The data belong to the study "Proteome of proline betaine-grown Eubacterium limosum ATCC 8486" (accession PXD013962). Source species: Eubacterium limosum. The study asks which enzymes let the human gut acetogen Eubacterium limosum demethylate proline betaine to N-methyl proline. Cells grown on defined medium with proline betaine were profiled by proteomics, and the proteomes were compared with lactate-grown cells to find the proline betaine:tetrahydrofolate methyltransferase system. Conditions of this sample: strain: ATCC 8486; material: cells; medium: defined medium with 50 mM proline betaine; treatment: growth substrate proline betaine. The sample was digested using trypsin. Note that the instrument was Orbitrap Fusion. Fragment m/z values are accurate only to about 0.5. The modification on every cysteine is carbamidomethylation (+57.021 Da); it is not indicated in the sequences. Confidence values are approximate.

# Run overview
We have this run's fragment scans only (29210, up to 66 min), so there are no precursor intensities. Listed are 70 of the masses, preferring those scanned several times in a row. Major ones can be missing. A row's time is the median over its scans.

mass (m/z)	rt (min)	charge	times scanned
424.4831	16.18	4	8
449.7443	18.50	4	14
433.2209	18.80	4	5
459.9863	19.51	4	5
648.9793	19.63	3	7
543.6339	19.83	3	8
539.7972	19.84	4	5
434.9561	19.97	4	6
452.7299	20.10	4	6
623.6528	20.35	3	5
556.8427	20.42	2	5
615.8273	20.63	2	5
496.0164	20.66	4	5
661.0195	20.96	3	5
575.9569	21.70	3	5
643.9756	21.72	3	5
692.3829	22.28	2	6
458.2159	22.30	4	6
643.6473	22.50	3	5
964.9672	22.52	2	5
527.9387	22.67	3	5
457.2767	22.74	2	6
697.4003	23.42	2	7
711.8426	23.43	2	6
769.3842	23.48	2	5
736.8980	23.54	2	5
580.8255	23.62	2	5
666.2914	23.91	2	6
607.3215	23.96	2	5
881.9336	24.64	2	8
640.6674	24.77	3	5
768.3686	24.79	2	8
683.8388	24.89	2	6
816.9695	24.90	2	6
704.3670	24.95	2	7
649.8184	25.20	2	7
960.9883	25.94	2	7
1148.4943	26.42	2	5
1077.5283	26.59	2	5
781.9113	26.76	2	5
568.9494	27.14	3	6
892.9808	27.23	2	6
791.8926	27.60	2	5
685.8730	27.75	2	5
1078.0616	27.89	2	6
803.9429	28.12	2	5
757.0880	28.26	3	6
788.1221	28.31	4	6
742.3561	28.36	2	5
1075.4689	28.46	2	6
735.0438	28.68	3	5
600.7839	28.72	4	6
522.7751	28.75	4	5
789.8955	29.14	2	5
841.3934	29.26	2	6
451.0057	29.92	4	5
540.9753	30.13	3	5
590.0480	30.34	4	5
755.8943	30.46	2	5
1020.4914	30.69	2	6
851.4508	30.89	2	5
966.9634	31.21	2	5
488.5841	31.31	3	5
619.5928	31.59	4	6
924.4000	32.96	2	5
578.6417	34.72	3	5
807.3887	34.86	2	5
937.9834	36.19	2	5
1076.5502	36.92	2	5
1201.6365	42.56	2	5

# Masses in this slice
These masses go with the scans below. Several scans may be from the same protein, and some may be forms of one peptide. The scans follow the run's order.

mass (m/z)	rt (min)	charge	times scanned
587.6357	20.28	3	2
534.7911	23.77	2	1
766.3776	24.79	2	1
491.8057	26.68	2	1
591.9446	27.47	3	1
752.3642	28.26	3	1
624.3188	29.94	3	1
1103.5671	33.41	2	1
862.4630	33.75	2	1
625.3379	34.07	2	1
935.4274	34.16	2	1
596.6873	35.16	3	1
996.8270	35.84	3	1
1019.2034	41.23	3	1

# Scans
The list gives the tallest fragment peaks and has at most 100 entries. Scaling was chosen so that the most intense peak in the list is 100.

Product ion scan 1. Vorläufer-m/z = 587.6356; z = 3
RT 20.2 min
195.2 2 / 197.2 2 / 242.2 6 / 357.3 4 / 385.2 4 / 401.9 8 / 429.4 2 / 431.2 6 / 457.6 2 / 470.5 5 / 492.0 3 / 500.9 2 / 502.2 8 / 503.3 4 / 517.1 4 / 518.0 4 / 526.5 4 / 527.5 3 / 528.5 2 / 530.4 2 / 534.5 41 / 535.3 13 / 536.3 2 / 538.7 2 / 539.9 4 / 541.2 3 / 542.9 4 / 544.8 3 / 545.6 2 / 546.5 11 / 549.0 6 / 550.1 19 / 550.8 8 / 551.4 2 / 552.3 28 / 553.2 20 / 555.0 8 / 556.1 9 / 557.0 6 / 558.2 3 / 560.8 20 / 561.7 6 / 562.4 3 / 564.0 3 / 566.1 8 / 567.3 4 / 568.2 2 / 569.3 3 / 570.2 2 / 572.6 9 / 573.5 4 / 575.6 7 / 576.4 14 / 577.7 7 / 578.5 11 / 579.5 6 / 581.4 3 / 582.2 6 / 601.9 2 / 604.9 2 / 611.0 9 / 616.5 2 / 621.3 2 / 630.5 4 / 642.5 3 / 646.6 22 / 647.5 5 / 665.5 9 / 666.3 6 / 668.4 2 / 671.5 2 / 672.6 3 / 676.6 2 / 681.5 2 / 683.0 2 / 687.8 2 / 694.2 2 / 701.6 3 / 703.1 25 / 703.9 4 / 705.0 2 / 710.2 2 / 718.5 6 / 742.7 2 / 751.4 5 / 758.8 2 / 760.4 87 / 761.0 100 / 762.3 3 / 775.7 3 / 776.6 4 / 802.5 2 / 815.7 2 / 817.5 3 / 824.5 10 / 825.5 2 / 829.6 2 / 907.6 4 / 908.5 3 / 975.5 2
Peptide matches:
#1 IKDIAESTTHYAANAR (prob. 0.99)
From: Uncharacterized protein (PTZ04_00230, A0ABT5UM96)
Interpreted peaks: b2 242.2, b3 357.3, y4 431.2, y5 502.2, y5 isotope 503.3, b5 541.2, y10(2+) 546.5, y15(3+) 550.1, y11(2+) 611.0, y12(2+) 646.6, y6 665.5, y13(2+) 703.1, y14(2+) 760.4, y7 802.5, y15(2+) 824.5

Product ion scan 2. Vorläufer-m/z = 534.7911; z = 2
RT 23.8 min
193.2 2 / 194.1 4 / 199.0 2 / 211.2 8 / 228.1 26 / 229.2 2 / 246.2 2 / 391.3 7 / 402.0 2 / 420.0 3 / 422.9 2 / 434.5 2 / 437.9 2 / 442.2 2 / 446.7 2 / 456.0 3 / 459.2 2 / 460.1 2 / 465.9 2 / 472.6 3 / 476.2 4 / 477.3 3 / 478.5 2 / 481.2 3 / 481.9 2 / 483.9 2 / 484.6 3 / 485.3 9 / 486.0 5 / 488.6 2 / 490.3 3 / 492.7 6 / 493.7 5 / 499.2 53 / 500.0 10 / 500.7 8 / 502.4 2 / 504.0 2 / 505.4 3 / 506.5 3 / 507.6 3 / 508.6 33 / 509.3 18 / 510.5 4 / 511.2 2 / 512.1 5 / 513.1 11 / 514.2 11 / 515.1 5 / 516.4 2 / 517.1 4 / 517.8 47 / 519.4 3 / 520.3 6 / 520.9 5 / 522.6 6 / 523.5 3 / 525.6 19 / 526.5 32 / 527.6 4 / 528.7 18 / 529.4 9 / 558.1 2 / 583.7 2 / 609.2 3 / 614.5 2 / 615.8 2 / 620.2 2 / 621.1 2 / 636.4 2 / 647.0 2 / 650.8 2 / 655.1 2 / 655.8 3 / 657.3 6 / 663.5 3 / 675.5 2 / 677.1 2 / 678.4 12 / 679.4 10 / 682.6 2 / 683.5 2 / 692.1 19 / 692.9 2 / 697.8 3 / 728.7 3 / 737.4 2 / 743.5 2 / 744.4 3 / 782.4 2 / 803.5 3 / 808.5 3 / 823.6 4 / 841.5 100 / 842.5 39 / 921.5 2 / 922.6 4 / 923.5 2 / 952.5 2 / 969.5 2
Peptide matches:
#1 VQYSTMIVK (prob. 0.99)
From: Glyoxalase/bleomycin resistance/dioxygenase family protein (B2M23_18515, A0AAC9QXI4)
Interpreted peaks: b2-17 211.2, b2 228.1, y2 246.2, b3 391.3, y8(2+) 485.3, y4 490.3, precursor-18(2+) 525.6, y6 678.4, y7 841.5, y7 isotope 842.5, b8 922.6, b8 isotope 923.5

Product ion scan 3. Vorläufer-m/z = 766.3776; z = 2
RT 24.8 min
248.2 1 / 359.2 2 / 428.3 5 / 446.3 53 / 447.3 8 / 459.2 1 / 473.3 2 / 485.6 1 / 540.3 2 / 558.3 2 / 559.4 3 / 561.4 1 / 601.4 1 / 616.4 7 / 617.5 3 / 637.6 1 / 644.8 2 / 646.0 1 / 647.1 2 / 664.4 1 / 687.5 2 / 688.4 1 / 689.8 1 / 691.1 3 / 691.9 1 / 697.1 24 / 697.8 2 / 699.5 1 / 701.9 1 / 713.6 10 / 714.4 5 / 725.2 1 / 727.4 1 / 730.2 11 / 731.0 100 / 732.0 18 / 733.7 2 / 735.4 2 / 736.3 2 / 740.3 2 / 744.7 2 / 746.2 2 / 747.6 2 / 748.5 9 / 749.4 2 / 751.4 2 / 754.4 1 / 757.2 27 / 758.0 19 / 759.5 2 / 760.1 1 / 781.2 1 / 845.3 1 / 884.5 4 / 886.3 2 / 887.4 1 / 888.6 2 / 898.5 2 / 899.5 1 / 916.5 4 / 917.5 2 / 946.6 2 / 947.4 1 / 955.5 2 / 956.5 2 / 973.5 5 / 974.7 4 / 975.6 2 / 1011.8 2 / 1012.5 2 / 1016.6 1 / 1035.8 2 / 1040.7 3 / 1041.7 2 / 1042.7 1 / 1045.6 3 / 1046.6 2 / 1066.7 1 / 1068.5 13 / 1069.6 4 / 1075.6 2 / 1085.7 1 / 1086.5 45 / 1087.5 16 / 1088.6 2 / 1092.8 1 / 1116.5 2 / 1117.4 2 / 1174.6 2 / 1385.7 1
Peptide matches:
#1 EDEIASEAAGIPTTK (prob. 0.99)
From: Branched-chain amino acid ABC transporter permease (B2M23_08750, A0AAC9QTV7)
Interpreted peaks: y4-18 428.3, y4 446.3, y4 isotope 447.3, y5 559.4, y6 616.4, y6 isotope 617.5, precursor-18(2+) 757.2, b9 916.5, b9 isotope 917.5, b10 973.5, y11 1045.6, y11 isotope 1046.6, b11-18 1068.5, b11 1086.5, b11 isotope 1087.5

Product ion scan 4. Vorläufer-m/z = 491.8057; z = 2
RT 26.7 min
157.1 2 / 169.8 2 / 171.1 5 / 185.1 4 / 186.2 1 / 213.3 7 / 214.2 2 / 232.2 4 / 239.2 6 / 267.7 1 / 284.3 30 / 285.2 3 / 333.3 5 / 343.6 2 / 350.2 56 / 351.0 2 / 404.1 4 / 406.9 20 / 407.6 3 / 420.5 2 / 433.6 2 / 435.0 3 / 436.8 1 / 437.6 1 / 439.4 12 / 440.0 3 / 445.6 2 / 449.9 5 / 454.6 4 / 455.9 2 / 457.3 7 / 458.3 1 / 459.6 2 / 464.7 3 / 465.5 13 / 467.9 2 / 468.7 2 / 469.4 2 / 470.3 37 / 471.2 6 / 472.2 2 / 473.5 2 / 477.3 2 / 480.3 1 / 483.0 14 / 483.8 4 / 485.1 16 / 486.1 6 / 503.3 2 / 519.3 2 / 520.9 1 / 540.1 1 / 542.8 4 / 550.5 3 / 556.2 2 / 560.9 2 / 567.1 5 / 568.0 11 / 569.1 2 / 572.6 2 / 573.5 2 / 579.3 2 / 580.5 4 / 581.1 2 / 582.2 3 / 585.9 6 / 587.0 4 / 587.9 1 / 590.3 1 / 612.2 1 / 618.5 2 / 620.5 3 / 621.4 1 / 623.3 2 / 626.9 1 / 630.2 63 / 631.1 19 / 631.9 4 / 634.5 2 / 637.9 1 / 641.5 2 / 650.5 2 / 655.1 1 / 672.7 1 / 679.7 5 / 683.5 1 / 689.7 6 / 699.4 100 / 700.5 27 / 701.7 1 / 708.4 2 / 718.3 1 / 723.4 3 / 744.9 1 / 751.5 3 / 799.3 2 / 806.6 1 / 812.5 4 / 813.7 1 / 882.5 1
Peptide matches:
#1 GIIPVVATGR (prob. 0.99)
From: Uncharacterized protein (B2M23_07360, A0AAC9W2U8)
Interpreted peaks: b2 171.1, y2 232.2, b3 284.3, y3 333.3, y7(2+) 350.2, y4 404.1, y8(2+) 406.9, precursor-18(2+) 483.0, y5 503.3, y7 699.4, y7 isotope 700.5, b8 751.5, y8 812.5, y8 isotope 813.7

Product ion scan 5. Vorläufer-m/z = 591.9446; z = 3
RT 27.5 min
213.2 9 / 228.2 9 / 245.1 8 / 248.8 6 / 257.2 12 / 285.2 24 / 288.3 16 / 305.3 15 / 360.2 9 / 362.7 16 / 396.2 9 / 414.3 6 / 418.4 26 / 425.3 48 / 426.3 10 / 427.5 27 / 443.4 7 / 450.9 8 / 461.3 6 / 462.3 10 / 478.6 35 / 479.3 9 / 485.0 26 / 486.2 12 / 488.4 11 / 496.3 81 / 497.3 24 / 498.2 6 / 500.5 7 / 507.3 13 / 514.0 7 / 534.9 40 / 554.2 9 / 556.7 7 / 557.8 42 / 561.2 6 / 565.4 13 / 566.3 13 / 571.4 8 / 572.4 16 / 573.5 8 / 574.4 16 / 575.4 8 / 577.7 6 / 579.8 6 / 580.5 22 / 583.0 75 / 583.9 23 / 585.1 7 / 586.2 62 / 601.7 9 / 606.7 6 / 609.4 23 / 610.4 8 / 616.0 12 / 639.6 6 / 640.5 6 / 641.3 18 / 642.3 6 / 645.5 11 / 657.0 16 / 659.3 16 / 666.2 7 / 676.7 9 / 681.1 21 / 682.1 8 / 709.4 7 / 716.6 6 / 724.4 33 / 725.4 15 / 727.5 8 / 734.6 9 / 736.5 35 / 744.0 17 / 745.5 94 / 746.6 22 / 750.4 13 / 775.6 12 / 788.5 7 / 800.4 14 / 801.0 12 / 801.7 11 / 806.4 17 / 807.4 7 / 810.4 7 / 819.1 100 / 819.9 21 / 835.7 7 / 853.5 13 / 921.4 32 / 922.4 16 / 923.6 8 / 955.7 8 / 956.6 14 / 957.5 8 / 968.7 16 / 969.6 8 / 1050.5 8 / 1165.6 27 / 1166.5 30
Peptide matches:
#1 HFEASSFDEDIAHLR (prob. 0.99)
From: Methylenetetrahydrofolate reductase (PTZ04_07370, A0ABT5UMB5)
Interpreted peaks: y3(2+) 213.2, y4(2+) 248.8, a2 257.2, b2 285.2, y2 288.3, y5(2+) 305.3, b3-18 396.2, b3 414.3, y3 425.3, y3 isotope 426.3, y7(2+) 427.5, b8(2+) 461.3, y4-17 479.3, y8(2+) 485.0, y4 496.3, y4 isotope 497.3, b5-18 554.2, b10-18(2+) 574.4, b10(2+) 583.0, precursor-18(3+) 586.2, y5 609.4, y5 isotope 610.4, b6-18 641.3, b6-18 isotope 642.3, y11(2+) 645.5, b6 659.3, y12(2+) 681.1, y6 724.4, y6 isotope 725.4, y13-18(2+) 736.5, b13(2+) 744.0, y13(2+) 745.5, b14(2+) 800.4, b7 806.4, b7 isotope 807.4, y14(2+) 819.1, y7 853.5, b8 921.4, b8 isotope 922.4, b9 1050.5, b10 1165.6

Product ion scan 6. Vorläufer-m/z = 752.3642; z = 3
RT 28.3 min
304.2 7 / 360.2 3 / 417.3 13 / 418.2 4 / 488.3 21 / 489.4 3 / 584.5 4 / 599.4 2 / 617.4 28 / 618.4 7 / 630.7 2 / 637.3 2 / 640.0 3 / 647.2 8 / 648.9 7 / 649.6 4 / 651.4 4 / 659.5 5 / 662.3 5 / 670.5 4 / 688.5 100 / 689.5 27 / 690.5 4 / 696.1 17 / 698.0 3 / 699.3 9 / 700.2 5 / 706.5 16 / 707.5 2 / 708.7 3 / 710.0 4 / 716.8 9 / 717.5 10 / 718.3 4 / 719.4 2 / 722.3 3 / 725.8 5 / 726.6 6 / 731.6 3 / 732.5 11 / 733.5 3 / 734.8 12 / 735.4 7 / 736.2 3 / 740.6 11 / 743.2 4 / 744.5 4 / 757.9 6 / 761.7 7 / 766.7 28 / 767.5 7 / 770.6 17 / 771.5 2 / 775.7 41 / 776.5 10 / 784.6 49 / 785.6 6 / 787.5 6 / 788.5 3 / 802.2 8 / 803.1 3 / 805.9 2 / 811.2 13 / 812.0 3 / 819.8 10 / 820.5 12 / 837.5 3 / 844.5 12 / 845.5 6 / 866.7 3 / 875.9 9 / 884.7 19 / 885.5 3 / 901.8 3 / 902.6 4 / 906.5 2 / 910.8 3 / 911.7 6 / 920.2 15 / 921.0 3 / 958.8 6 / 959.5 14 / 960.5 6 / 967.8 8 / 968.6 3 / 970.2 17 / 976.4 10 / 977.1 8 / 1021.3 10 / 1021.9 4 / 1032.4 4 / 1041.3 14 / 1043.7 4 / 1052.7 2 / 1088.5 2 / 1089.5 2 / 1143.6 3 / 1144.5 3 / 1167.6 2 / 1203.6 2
Peptide matches:
#1 TIADHIVSTNDEDGVAEAIER (prob. 0.99)
From: Uncharacterized protein (B2M23_07360, A0AAC9W2U8)
Interpreted peaks: y2 304.2, y3 417.3, y3 isotope 418.2, y4 488.3, y4 isotope 489.4, y5-18 599.4, y5 617.4, y5 isotope 618.4, b12(2+) 648.9, b6 651.4, y12(2+) 659.5, y6-18 670.5, y6 688.5, y6 isotope 689.5, b13(2+) 706.5, b7-18 732.5, b7-18 isotope 733.5, b14(2+) 734.8, b15-18(2+) 775.7, b15(2+) 784.6, y7 787.5, y7 isotope 788.5, b16-18(2+) 811.2, b8 837.5, y8 844.5, y8 isotope 845.5, b17(2+) 884.7, b18(2+) 920.2, y9 959.5, y9 isotope 960.5, b19(2+) or y18-18(2+) 976.4, y19(2+) 1021.3, b20(2+) 1041.3, b10 1052.7, y10 1088.5, b11 1167.6, y11 1203.6

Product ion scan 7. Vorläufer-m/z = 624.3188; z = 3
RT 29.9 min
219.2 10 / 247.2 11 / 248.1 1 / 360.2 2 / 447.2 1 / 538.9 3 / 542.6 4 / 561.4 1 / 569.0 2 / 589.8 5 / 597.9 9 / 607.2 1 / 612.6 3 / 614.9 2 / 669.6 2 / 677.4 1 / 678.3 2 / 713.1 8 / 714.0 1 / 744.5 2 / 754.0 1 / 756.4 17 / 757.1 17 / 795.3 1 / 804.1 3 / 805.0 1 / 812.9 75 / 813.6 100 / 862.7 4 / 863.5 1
Peptide matches:
#1 FVISSTDFDKLDEVQK (prob. 0.90)
From: Uncharacterized protein (B2M23_07360, A0AAC9W2U8)
Interpreted peaks: a2 219.2, b2 247.2, b3 360.2, y14(3+) 542.6, y11(2+) 669.6, y12(2+) 713.1, y13(2+) 756.4, y14-18(2+) 804.1, y14(2+) 812.9

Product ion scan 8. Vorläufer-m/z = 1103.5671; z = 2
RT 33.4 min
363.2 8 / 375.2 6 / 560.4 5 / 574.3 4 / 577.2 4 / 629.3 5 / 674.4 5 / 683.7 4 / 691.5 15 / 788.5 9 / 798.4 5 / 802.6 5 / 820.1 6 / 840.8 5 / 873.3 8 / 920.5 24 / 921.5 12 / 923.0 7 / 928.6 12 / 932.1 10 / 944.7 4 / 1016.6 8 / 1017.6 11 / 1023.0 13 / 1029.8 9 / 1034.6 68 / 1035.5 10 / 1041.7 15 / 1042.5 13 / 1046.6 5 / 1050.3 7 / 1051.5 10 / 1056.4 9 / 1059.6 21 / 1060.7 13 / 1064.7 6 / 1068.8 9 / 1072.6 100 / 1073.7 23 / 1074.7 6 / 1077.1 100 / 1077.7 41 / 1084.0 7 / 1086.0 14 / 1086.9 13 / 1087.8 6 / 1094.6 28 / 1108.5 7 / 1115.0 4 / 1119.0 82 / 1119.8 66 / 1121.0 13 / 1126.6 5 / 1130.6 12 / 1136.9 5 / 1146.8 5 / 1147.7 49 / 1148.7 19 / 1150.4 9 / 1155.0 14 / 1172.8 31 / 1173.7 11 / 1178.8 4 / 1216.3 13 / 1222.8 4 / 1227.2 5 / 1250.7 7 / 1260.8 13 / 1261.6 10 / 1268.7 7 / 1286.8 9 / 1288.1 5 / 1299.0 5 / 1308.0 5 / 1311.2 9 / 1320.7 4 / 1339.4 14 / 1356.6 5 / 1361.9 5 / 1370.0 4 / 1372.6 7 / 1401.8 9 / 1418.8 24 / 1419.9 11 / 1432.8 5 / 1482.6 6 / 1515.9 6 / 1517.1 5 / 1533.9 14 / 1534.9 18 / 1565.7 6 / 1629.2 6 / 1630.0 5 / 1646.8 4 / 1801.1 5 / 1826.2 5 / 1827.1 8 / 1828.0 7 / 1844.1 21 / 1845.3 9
Peptide matches:
#1 MIVTDLDGTLLNTQNTISEK (prob. 0.99)
From: Uncharacterized protein (B2M23_07360, A0AAC9W2U8)
Interpreted peaks: y3 363.2, y6-17 674.4, y6 691.5, b7 788.5, y8 920.5, y8 isotope 921.5, b9-18 928.6, y17(2+) 932.1, y9-18 1016.6, y9-17 1017.6, y9 1034.6, y9 isotope 1035.5, b10-18 1041.7, b10 1059.6, b10 isotope 1060.7, precursor-18(2+) 1094.6, y10-17 1130.6, y10 1147.7, y10 isotope 1148.7, b11 1172.8, b11 isotope 1173.7, y11 1260.8, y11 isotope 1261.6, b12-18 1268.7, b12 1286.8, y12 1361.9, y13-17 1401.8, y13 1418.8, y13 isotope 1419.9, y14 1533.9, b17-18 1826.2, b17-17 1827.1, b17-17 isotope 1828.0, b17 1844.1, b17 isotope 1845.3

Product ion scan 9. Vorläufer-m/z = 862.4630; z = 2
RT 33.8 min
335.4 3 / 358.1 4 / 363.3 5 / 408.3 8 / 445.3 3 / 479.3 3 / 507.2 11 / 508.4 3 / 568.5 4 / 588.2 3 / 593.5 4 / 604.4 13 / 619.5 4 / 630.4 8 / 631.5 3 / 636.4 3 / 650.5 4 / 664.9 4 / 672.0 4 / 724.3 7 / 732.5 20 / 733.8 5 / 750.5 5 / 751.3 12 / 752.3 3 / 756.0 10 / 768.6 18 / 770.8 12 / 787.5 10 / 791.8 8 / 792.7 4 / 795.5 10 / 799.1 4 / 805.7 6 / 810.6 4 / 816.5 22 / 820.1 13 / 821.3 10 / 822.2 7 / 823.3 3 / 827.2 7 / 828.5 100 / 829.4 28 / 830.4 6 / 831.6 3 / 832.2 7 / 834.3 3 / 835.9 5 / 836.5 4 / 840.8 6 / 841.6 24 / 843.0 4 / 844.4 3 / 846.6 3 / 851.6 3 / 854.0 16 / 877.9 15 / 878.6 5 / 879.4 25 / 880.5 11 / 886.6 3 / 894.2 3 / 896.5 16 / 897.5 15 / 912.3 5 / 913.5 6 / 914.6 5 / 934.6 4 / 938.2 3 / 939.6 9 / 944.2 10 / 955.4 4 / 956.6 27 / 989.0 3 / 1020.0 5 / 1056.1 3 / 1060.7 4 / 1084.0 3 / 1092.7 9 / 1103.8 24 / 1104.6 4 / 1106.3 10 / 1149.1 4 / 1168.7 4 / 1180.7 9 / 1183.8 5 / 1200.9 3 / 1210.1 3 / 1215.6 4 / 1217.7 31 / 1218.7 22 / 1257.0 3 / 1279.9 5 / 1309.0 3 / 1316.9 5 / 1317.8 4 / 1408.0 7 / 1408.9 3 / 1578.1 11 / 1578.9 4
Peptide matches:
#1 IFFVNFQPTGGAQGLK (prob. 0.99)
From: Branched-chain amino acid ABC transporter permease (B2M23_08750, A0AAC9QTV7)
Interpreted peaks: b3 408.3, y4 445.3, b4 507.2, a5 593.5, b5-17 604.4, y7 630.4, y7 isotope 631.5, y14(2+) 732.5, b6-18 750.5, b6-17 751.3, b6-17 isotope 752.3, b6 768.6, y9-18 810.6, y9 828.5, y9 isotope 829.4, b7-18 878.6, b7-17 879.4, b7-17 isotope 880.5, b7 896.5, y10-17 939.6, y10 956.6, y11 1103.8, y11 isotope 1104.6, a11 1180.7, y12 1217.7, y12 isotope 1218.7, b12 1279.9, y13 1316.9, y13 isotope 1317.8, b13 1408.0, b13 isotope 1408.9, b15 1578.1, b15 isotope 1578.9

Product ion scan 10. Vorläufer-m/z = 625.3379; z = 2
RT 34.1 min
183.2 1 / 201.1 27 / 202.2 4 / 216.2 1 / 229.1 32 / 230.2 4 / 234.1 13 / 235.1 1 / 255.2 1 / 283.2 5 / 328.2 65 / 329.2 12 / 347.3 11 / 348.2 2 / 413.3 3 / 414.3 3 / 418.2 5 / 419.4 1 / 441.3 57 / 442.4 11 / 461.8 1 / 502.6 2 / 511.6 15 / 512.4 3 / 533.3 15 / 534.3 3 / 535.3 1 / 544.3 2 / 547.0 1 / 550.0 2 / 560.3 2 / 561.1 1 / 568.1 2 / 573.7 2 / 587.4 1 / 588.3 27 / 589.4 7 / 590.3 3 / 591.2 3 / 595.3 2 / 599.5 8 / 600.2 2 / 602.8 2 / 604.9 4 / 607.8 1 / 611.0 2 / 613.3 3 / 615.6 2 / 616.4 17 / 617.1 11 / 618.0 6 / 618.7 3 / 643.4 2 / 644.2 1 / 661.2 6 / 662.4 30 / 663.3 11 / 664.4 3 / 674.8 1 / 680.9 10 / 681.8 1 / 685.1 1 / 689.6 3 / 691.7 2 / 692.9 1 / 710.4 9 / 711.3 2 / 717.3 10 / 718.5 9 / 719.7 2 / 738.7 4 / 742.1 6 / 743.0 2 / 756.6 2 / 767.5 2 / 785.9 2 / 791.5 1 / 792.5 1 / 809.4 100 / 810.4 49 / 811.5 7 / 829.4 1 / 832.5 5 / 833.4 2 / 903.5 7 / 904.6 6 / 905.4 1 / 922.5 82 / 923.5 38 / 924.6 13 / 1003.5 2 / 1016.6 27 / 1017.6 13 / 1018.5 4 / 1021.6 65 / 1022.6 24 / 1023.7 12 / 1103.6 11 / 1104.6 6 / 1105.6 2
Peptide matches:
#1 DIVIFEDALSK (prob. 0.99)
From: Uncharacterized protein (B2M23_07360, A0AAC9W2U8)
Interpreted peaks: a2 201.1, b2 229.1, y2 234.1, b3 328.2, y3 347.3, a4 413.3, y4 418.2, y4 isotope 419.4, b4 441.3, b4 isotope 442.4, y9(2+) 511.6, y5 533.3, y5 isotope 534.3, a5 560.3, b5 588.3, b5 isotope 589.4, precursor-18(2+) 616.4, y6 662.4, y6 isotope 663.3, b6 717.3, y7 809.4, y7 isotope 810.4, b7 832.5, b7 isotope 833.4, b8 903.5, y8 922.5, y8 isotope 923.5, b9 1016.6, b9 isotope 1017.6, y9 1021.6, y9 isotope 1022.6, b10 1103.6, b10 isotope 1104.6

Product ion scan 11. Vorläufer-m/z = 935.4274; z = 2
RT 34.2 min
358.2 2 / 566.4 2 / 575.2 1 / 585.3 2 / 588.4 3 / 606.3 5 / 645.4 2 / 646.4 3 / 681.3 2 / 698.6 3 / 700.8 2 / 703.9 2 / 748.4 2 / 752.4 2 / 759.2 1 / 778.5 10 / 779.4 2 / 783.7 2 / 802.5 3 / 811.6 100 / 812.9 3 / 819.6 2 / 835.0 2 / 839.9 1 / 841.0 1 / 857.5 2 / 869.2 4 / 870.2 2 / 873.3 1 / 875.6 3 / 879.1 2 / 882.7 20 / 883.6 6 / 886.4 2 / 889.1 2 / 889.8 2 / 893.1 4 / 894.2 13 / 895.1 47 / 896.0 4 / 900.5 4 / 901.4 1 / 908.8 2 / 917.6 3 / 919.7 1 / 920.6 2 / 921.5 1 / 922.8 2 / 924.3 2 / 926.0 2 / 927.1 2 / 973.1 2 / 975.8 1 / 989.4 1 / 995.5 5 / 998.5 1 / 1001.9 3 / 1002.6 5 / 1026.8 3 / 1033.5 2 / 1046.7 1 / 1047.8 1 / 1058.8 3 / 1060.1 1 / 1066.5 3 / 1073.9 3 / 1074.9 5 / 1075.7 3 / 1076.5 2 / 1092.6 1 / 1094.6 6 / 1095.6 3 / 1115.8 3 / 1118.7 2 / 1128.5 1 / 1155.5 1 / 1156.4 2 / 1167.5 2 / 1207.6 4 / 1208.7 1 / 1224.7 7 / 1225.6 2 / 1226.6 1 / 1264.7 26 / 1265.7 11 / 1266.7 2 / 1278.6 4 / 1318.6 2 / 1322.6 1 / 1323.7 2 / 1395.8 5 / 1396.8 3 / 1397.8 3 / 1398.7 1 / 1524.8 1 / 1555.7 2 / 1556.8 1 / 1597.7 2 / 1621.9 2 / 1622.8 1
Peptide matches:
#1 TFPEMPTAGWADEYVR (prob. 0.99)
From: Uncharacterized protein (B2M23_07360, A0AAC9W2U8)
Interpreted peaks: y4 566.4, b5-18 588.4, b5 606.3, y12(2+) 698.6, y6 752.4, y14(2+) 811.6, b8 875.6, y8 995.5, y9 1066.5, b10 1118.7, y10 1167.5, y11 1264.7, y11 isotope 1265.7, y12 1395.8, y12 isotope 1396.8, y14 1621.9, y14 isotope 1622.8

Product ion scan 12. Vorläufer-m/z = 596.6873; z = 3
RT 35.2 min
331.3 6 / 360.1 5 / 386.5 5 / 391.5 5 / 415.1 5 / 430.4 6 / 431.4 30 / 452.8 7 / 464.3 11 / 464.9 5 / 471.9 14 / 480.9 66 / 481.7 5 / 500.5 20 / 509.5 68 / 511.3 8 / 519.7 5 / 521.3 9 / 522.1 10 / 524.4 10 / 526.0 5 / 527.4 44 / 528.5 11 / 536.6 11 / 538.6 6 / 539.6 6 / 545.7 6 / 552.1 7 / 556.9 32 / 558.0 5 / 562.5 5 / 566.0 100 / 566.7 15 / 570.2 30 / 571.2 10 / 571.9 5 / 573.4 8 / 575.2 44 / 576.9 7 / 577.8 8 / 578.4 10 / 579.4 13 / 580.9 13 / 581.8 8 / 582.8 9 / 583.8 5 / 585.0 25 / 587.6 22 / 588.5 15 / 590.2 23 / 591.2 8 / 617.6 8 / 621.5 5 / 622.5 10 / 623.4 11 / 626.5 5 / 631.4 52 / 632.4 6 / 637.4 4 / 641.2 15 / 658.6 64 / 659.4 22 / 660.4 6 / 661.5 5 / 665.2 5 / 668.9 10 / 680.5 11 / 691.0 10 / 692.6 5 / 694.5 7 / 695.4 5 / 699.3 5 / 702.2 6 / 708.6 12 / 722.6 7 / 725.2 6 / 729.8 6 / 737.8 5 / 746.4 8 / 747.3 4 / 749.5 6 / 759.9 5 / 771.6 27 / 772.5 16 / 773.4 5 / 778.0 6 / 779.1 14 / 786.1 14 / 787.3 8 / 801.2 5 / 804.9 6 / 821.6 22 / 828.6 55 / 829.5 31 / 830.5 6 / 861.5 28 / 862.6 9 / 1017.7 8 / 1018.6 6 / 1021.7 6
Peptide matches:
#1 AHITLPIDVGIMPVLAK (prob. 0.99)
From: Methylenetetrahydrofolate reductase (PTZ04_07370, A0ABT5UMB5)
Interpreted peaks: y3 331.3, y4 430.4, b8(2+) 431.4, y9(2+) 464.3, b9-18(2+) 471.9, b9(2+) 480.9, b10-18(2+) 500.5, b10(2+) 509.5, y10(2+) 522.1, y5 527.4, y5 isotope 528.5, b11-18(2+) 556.9, b11(2+) 566.0, y11(2+) 578.4, b12-18(2+) 622.5, b12(2+) 631.4, y6 658.6, y6 isotope 659.4, y7 771.6, y7 isotope 772.5, b15(2+) 786.1, b16(2+) 821.6, y8 828.6, y8 isotope 829.5, b8 861.5, b8 isotope 862.6, b10 1017.7, b10 isotope 1018.6

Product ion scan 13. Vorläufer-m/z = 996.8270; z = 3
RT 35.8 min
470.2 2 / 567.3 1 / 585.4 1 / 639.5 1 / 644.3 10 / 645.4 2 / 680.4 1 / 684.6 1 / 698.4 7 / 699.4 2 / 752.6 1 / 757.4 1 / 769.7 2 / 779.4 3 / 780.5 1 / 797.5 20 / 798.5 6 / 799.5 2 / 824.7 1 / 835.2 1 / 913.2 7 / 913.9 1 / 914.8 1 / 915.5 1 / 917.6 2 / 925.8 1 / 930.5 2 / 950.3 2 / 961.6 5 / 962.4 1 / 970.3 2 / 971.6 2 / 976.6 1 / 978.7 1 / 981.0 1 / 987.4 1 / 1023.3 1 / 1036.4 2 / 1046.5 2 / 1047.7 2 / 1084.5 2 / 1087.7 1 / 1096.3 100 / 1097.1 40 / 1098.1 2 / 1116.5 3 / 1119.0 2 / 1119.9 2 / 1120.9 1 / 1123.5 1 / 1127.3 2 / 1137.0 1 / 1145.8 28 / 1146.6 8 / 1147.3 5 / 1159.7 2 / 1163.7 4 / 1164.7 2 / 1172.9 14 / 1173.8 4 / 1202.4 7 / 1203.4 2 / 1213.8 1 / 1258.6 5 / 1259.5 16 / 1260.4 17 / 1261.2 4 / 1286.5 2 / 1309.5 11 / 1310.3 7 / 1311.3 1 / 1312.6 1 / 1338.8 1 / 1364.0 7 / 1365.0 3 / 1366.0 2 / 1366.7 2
Peptide matches:
#1 AGEIVDLVPLRPMNYCLECIPEGVDK with an M+1 precursor (prob. 0.95)
From: Uncharacterized protein (B2M23_07360, A0AAC9W2U8)
Interpreted peaks: y6 644.3, y6 isotope 645.4, b7 698.4, b7 isotope 699.4, b8-18 779.4, b8-18 isotope 780.5, b8 797.5, b8 isotope 798.5, y15(2+) 913.2, y8 917.6, y18(2+) 1096.3, y19(2+) 1145.8, b11 1163.7, b11 isotope 1164.7, b20(2+) 1172.9, y20(2+) 1202.4, y21(2+) 1259.5, y22(2+) 1309.5, b24(2+) 1364.0

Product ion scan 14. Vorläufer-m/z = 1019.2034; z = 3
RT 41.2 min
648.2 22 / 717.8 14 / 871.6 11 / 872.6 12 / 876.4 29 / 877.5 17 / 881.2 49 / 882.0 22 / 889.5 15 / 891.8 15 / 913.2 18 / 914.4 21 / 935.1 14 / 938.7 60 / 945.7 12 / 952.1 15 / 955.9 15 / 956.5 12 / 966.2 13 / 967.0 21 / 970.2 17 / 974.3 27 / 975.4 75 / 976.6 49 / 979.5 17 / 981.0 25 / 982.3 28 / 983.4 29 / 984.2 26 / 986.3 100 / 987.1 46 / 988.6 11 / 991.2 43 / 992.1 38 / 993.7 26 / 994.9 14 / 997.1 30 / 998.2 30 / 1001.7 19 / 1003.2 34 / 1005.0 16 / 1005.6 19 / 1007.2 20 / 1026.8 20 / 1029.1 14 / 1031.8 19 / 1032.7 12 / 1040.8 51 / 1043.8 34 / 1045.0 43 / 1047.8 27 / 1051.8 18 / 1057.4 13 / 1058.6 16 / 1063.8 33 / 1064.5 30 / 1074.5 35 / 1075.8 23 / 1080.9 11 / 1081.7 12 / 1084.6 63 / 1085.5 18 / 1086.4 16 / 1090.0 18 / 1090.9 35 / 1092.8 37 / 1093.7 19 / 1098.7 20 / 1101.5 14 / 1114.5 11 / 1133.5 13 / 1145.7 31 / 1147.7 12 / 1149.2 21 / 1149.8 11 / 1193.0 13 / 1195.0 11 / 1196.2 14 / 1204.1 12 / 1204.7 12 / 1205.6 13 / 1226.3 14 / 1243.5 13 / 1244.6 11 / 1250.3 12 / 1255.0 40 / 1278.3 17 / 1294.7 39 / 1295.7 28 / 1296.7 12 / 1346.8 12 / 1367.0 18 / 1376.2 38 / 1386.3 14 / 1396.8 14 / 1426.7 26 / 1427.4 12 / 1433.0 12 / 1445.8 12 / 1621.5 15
Peptide matches: none found

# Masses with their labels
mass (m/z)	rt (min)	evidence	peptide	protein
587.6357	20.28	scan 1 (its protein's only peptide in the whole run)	IKDIAESTTHYAANAR	Uncharacterized protein (A0ABT5UM96) (rests on one peptide)
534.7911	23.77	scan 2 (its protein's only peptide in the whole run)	VQYSTMIVK	Glyoxalase/bleomycin resistance/dioxygenase family protein (A0AAC9QXI4) (rests on one peptide)
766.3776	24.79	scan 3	EDEIASEAAGIPTTK	Branched-chain amino acid ABC transporter permease (A0AAC9QTV7)
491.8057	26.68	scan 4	GIIPVVATGR	Uncharacterized protein (A0AAC9W2U8)
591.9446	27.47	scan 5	HFEASSFDEDIAHLR	Methylenetetrahydrofolate reductase (A0ABT5UMB5)
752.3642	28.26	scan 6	TIADHIVSTNDEDGVAEAIER	Uncharacterized protein (A0AAC9W2U8)
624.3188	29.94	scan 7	FVISSTDFDKLDEVQK	Uncharacterized protein (A0AAC9W2U8)
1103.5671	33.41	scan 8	MIVTDLDGTLLNTQNTISEK	Uncharacterized protein (A0AAC9W2U8)
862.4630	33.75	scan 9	IFFVNFQPTGGAQGLK	Branched-chain amino acid ABC transporter permease (A0AAC9QTV7)
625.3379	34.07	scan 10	DIVIFEDALSK	Uncharacterized protein (A0AAC9W2U8)
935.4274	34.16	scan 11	TFPEMPTAGWADEYVR	Uncharacterized protein (A0AAC9W2U8)
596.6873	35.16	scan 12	AHITLPIDVGIMPVLAK	Methylenetetrahydrofolate reductase (A0ABT5UMB5)
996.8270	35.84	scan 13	AGEIVDLVPLRPMNYCLECIPEGVDK with an M+1 precursor	Uncharacterized protein (A0AAC9W2U8)
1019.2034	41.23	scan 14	unlabelled	-

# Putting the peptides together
- Scans 3 and 9: 2 peptides of Branched-chain amino acid ABC transporter permease (B2M23_08750, A0AAC9QTV7). These scans cover residues 141-156 and 195-209 of its 335 residues.
- Scans 4, 6, 7, 8, 10, 11 and 13: 7 peptides of Uncharacterized protein (B2M23_07360, A0AAC9W2U8). These scans cover residues 5-24, 36-45, 77-87, 119-134, 160-175, 177-202 and 251-271 of its 274 residues.
- Scans 5 and 12: 2 peptides of Methylenetetrahydrofolate reductase (PTZ04_07370, A0ABT5UMB5). These scans cover residues 148-162 and 193-209 of its 285 residues.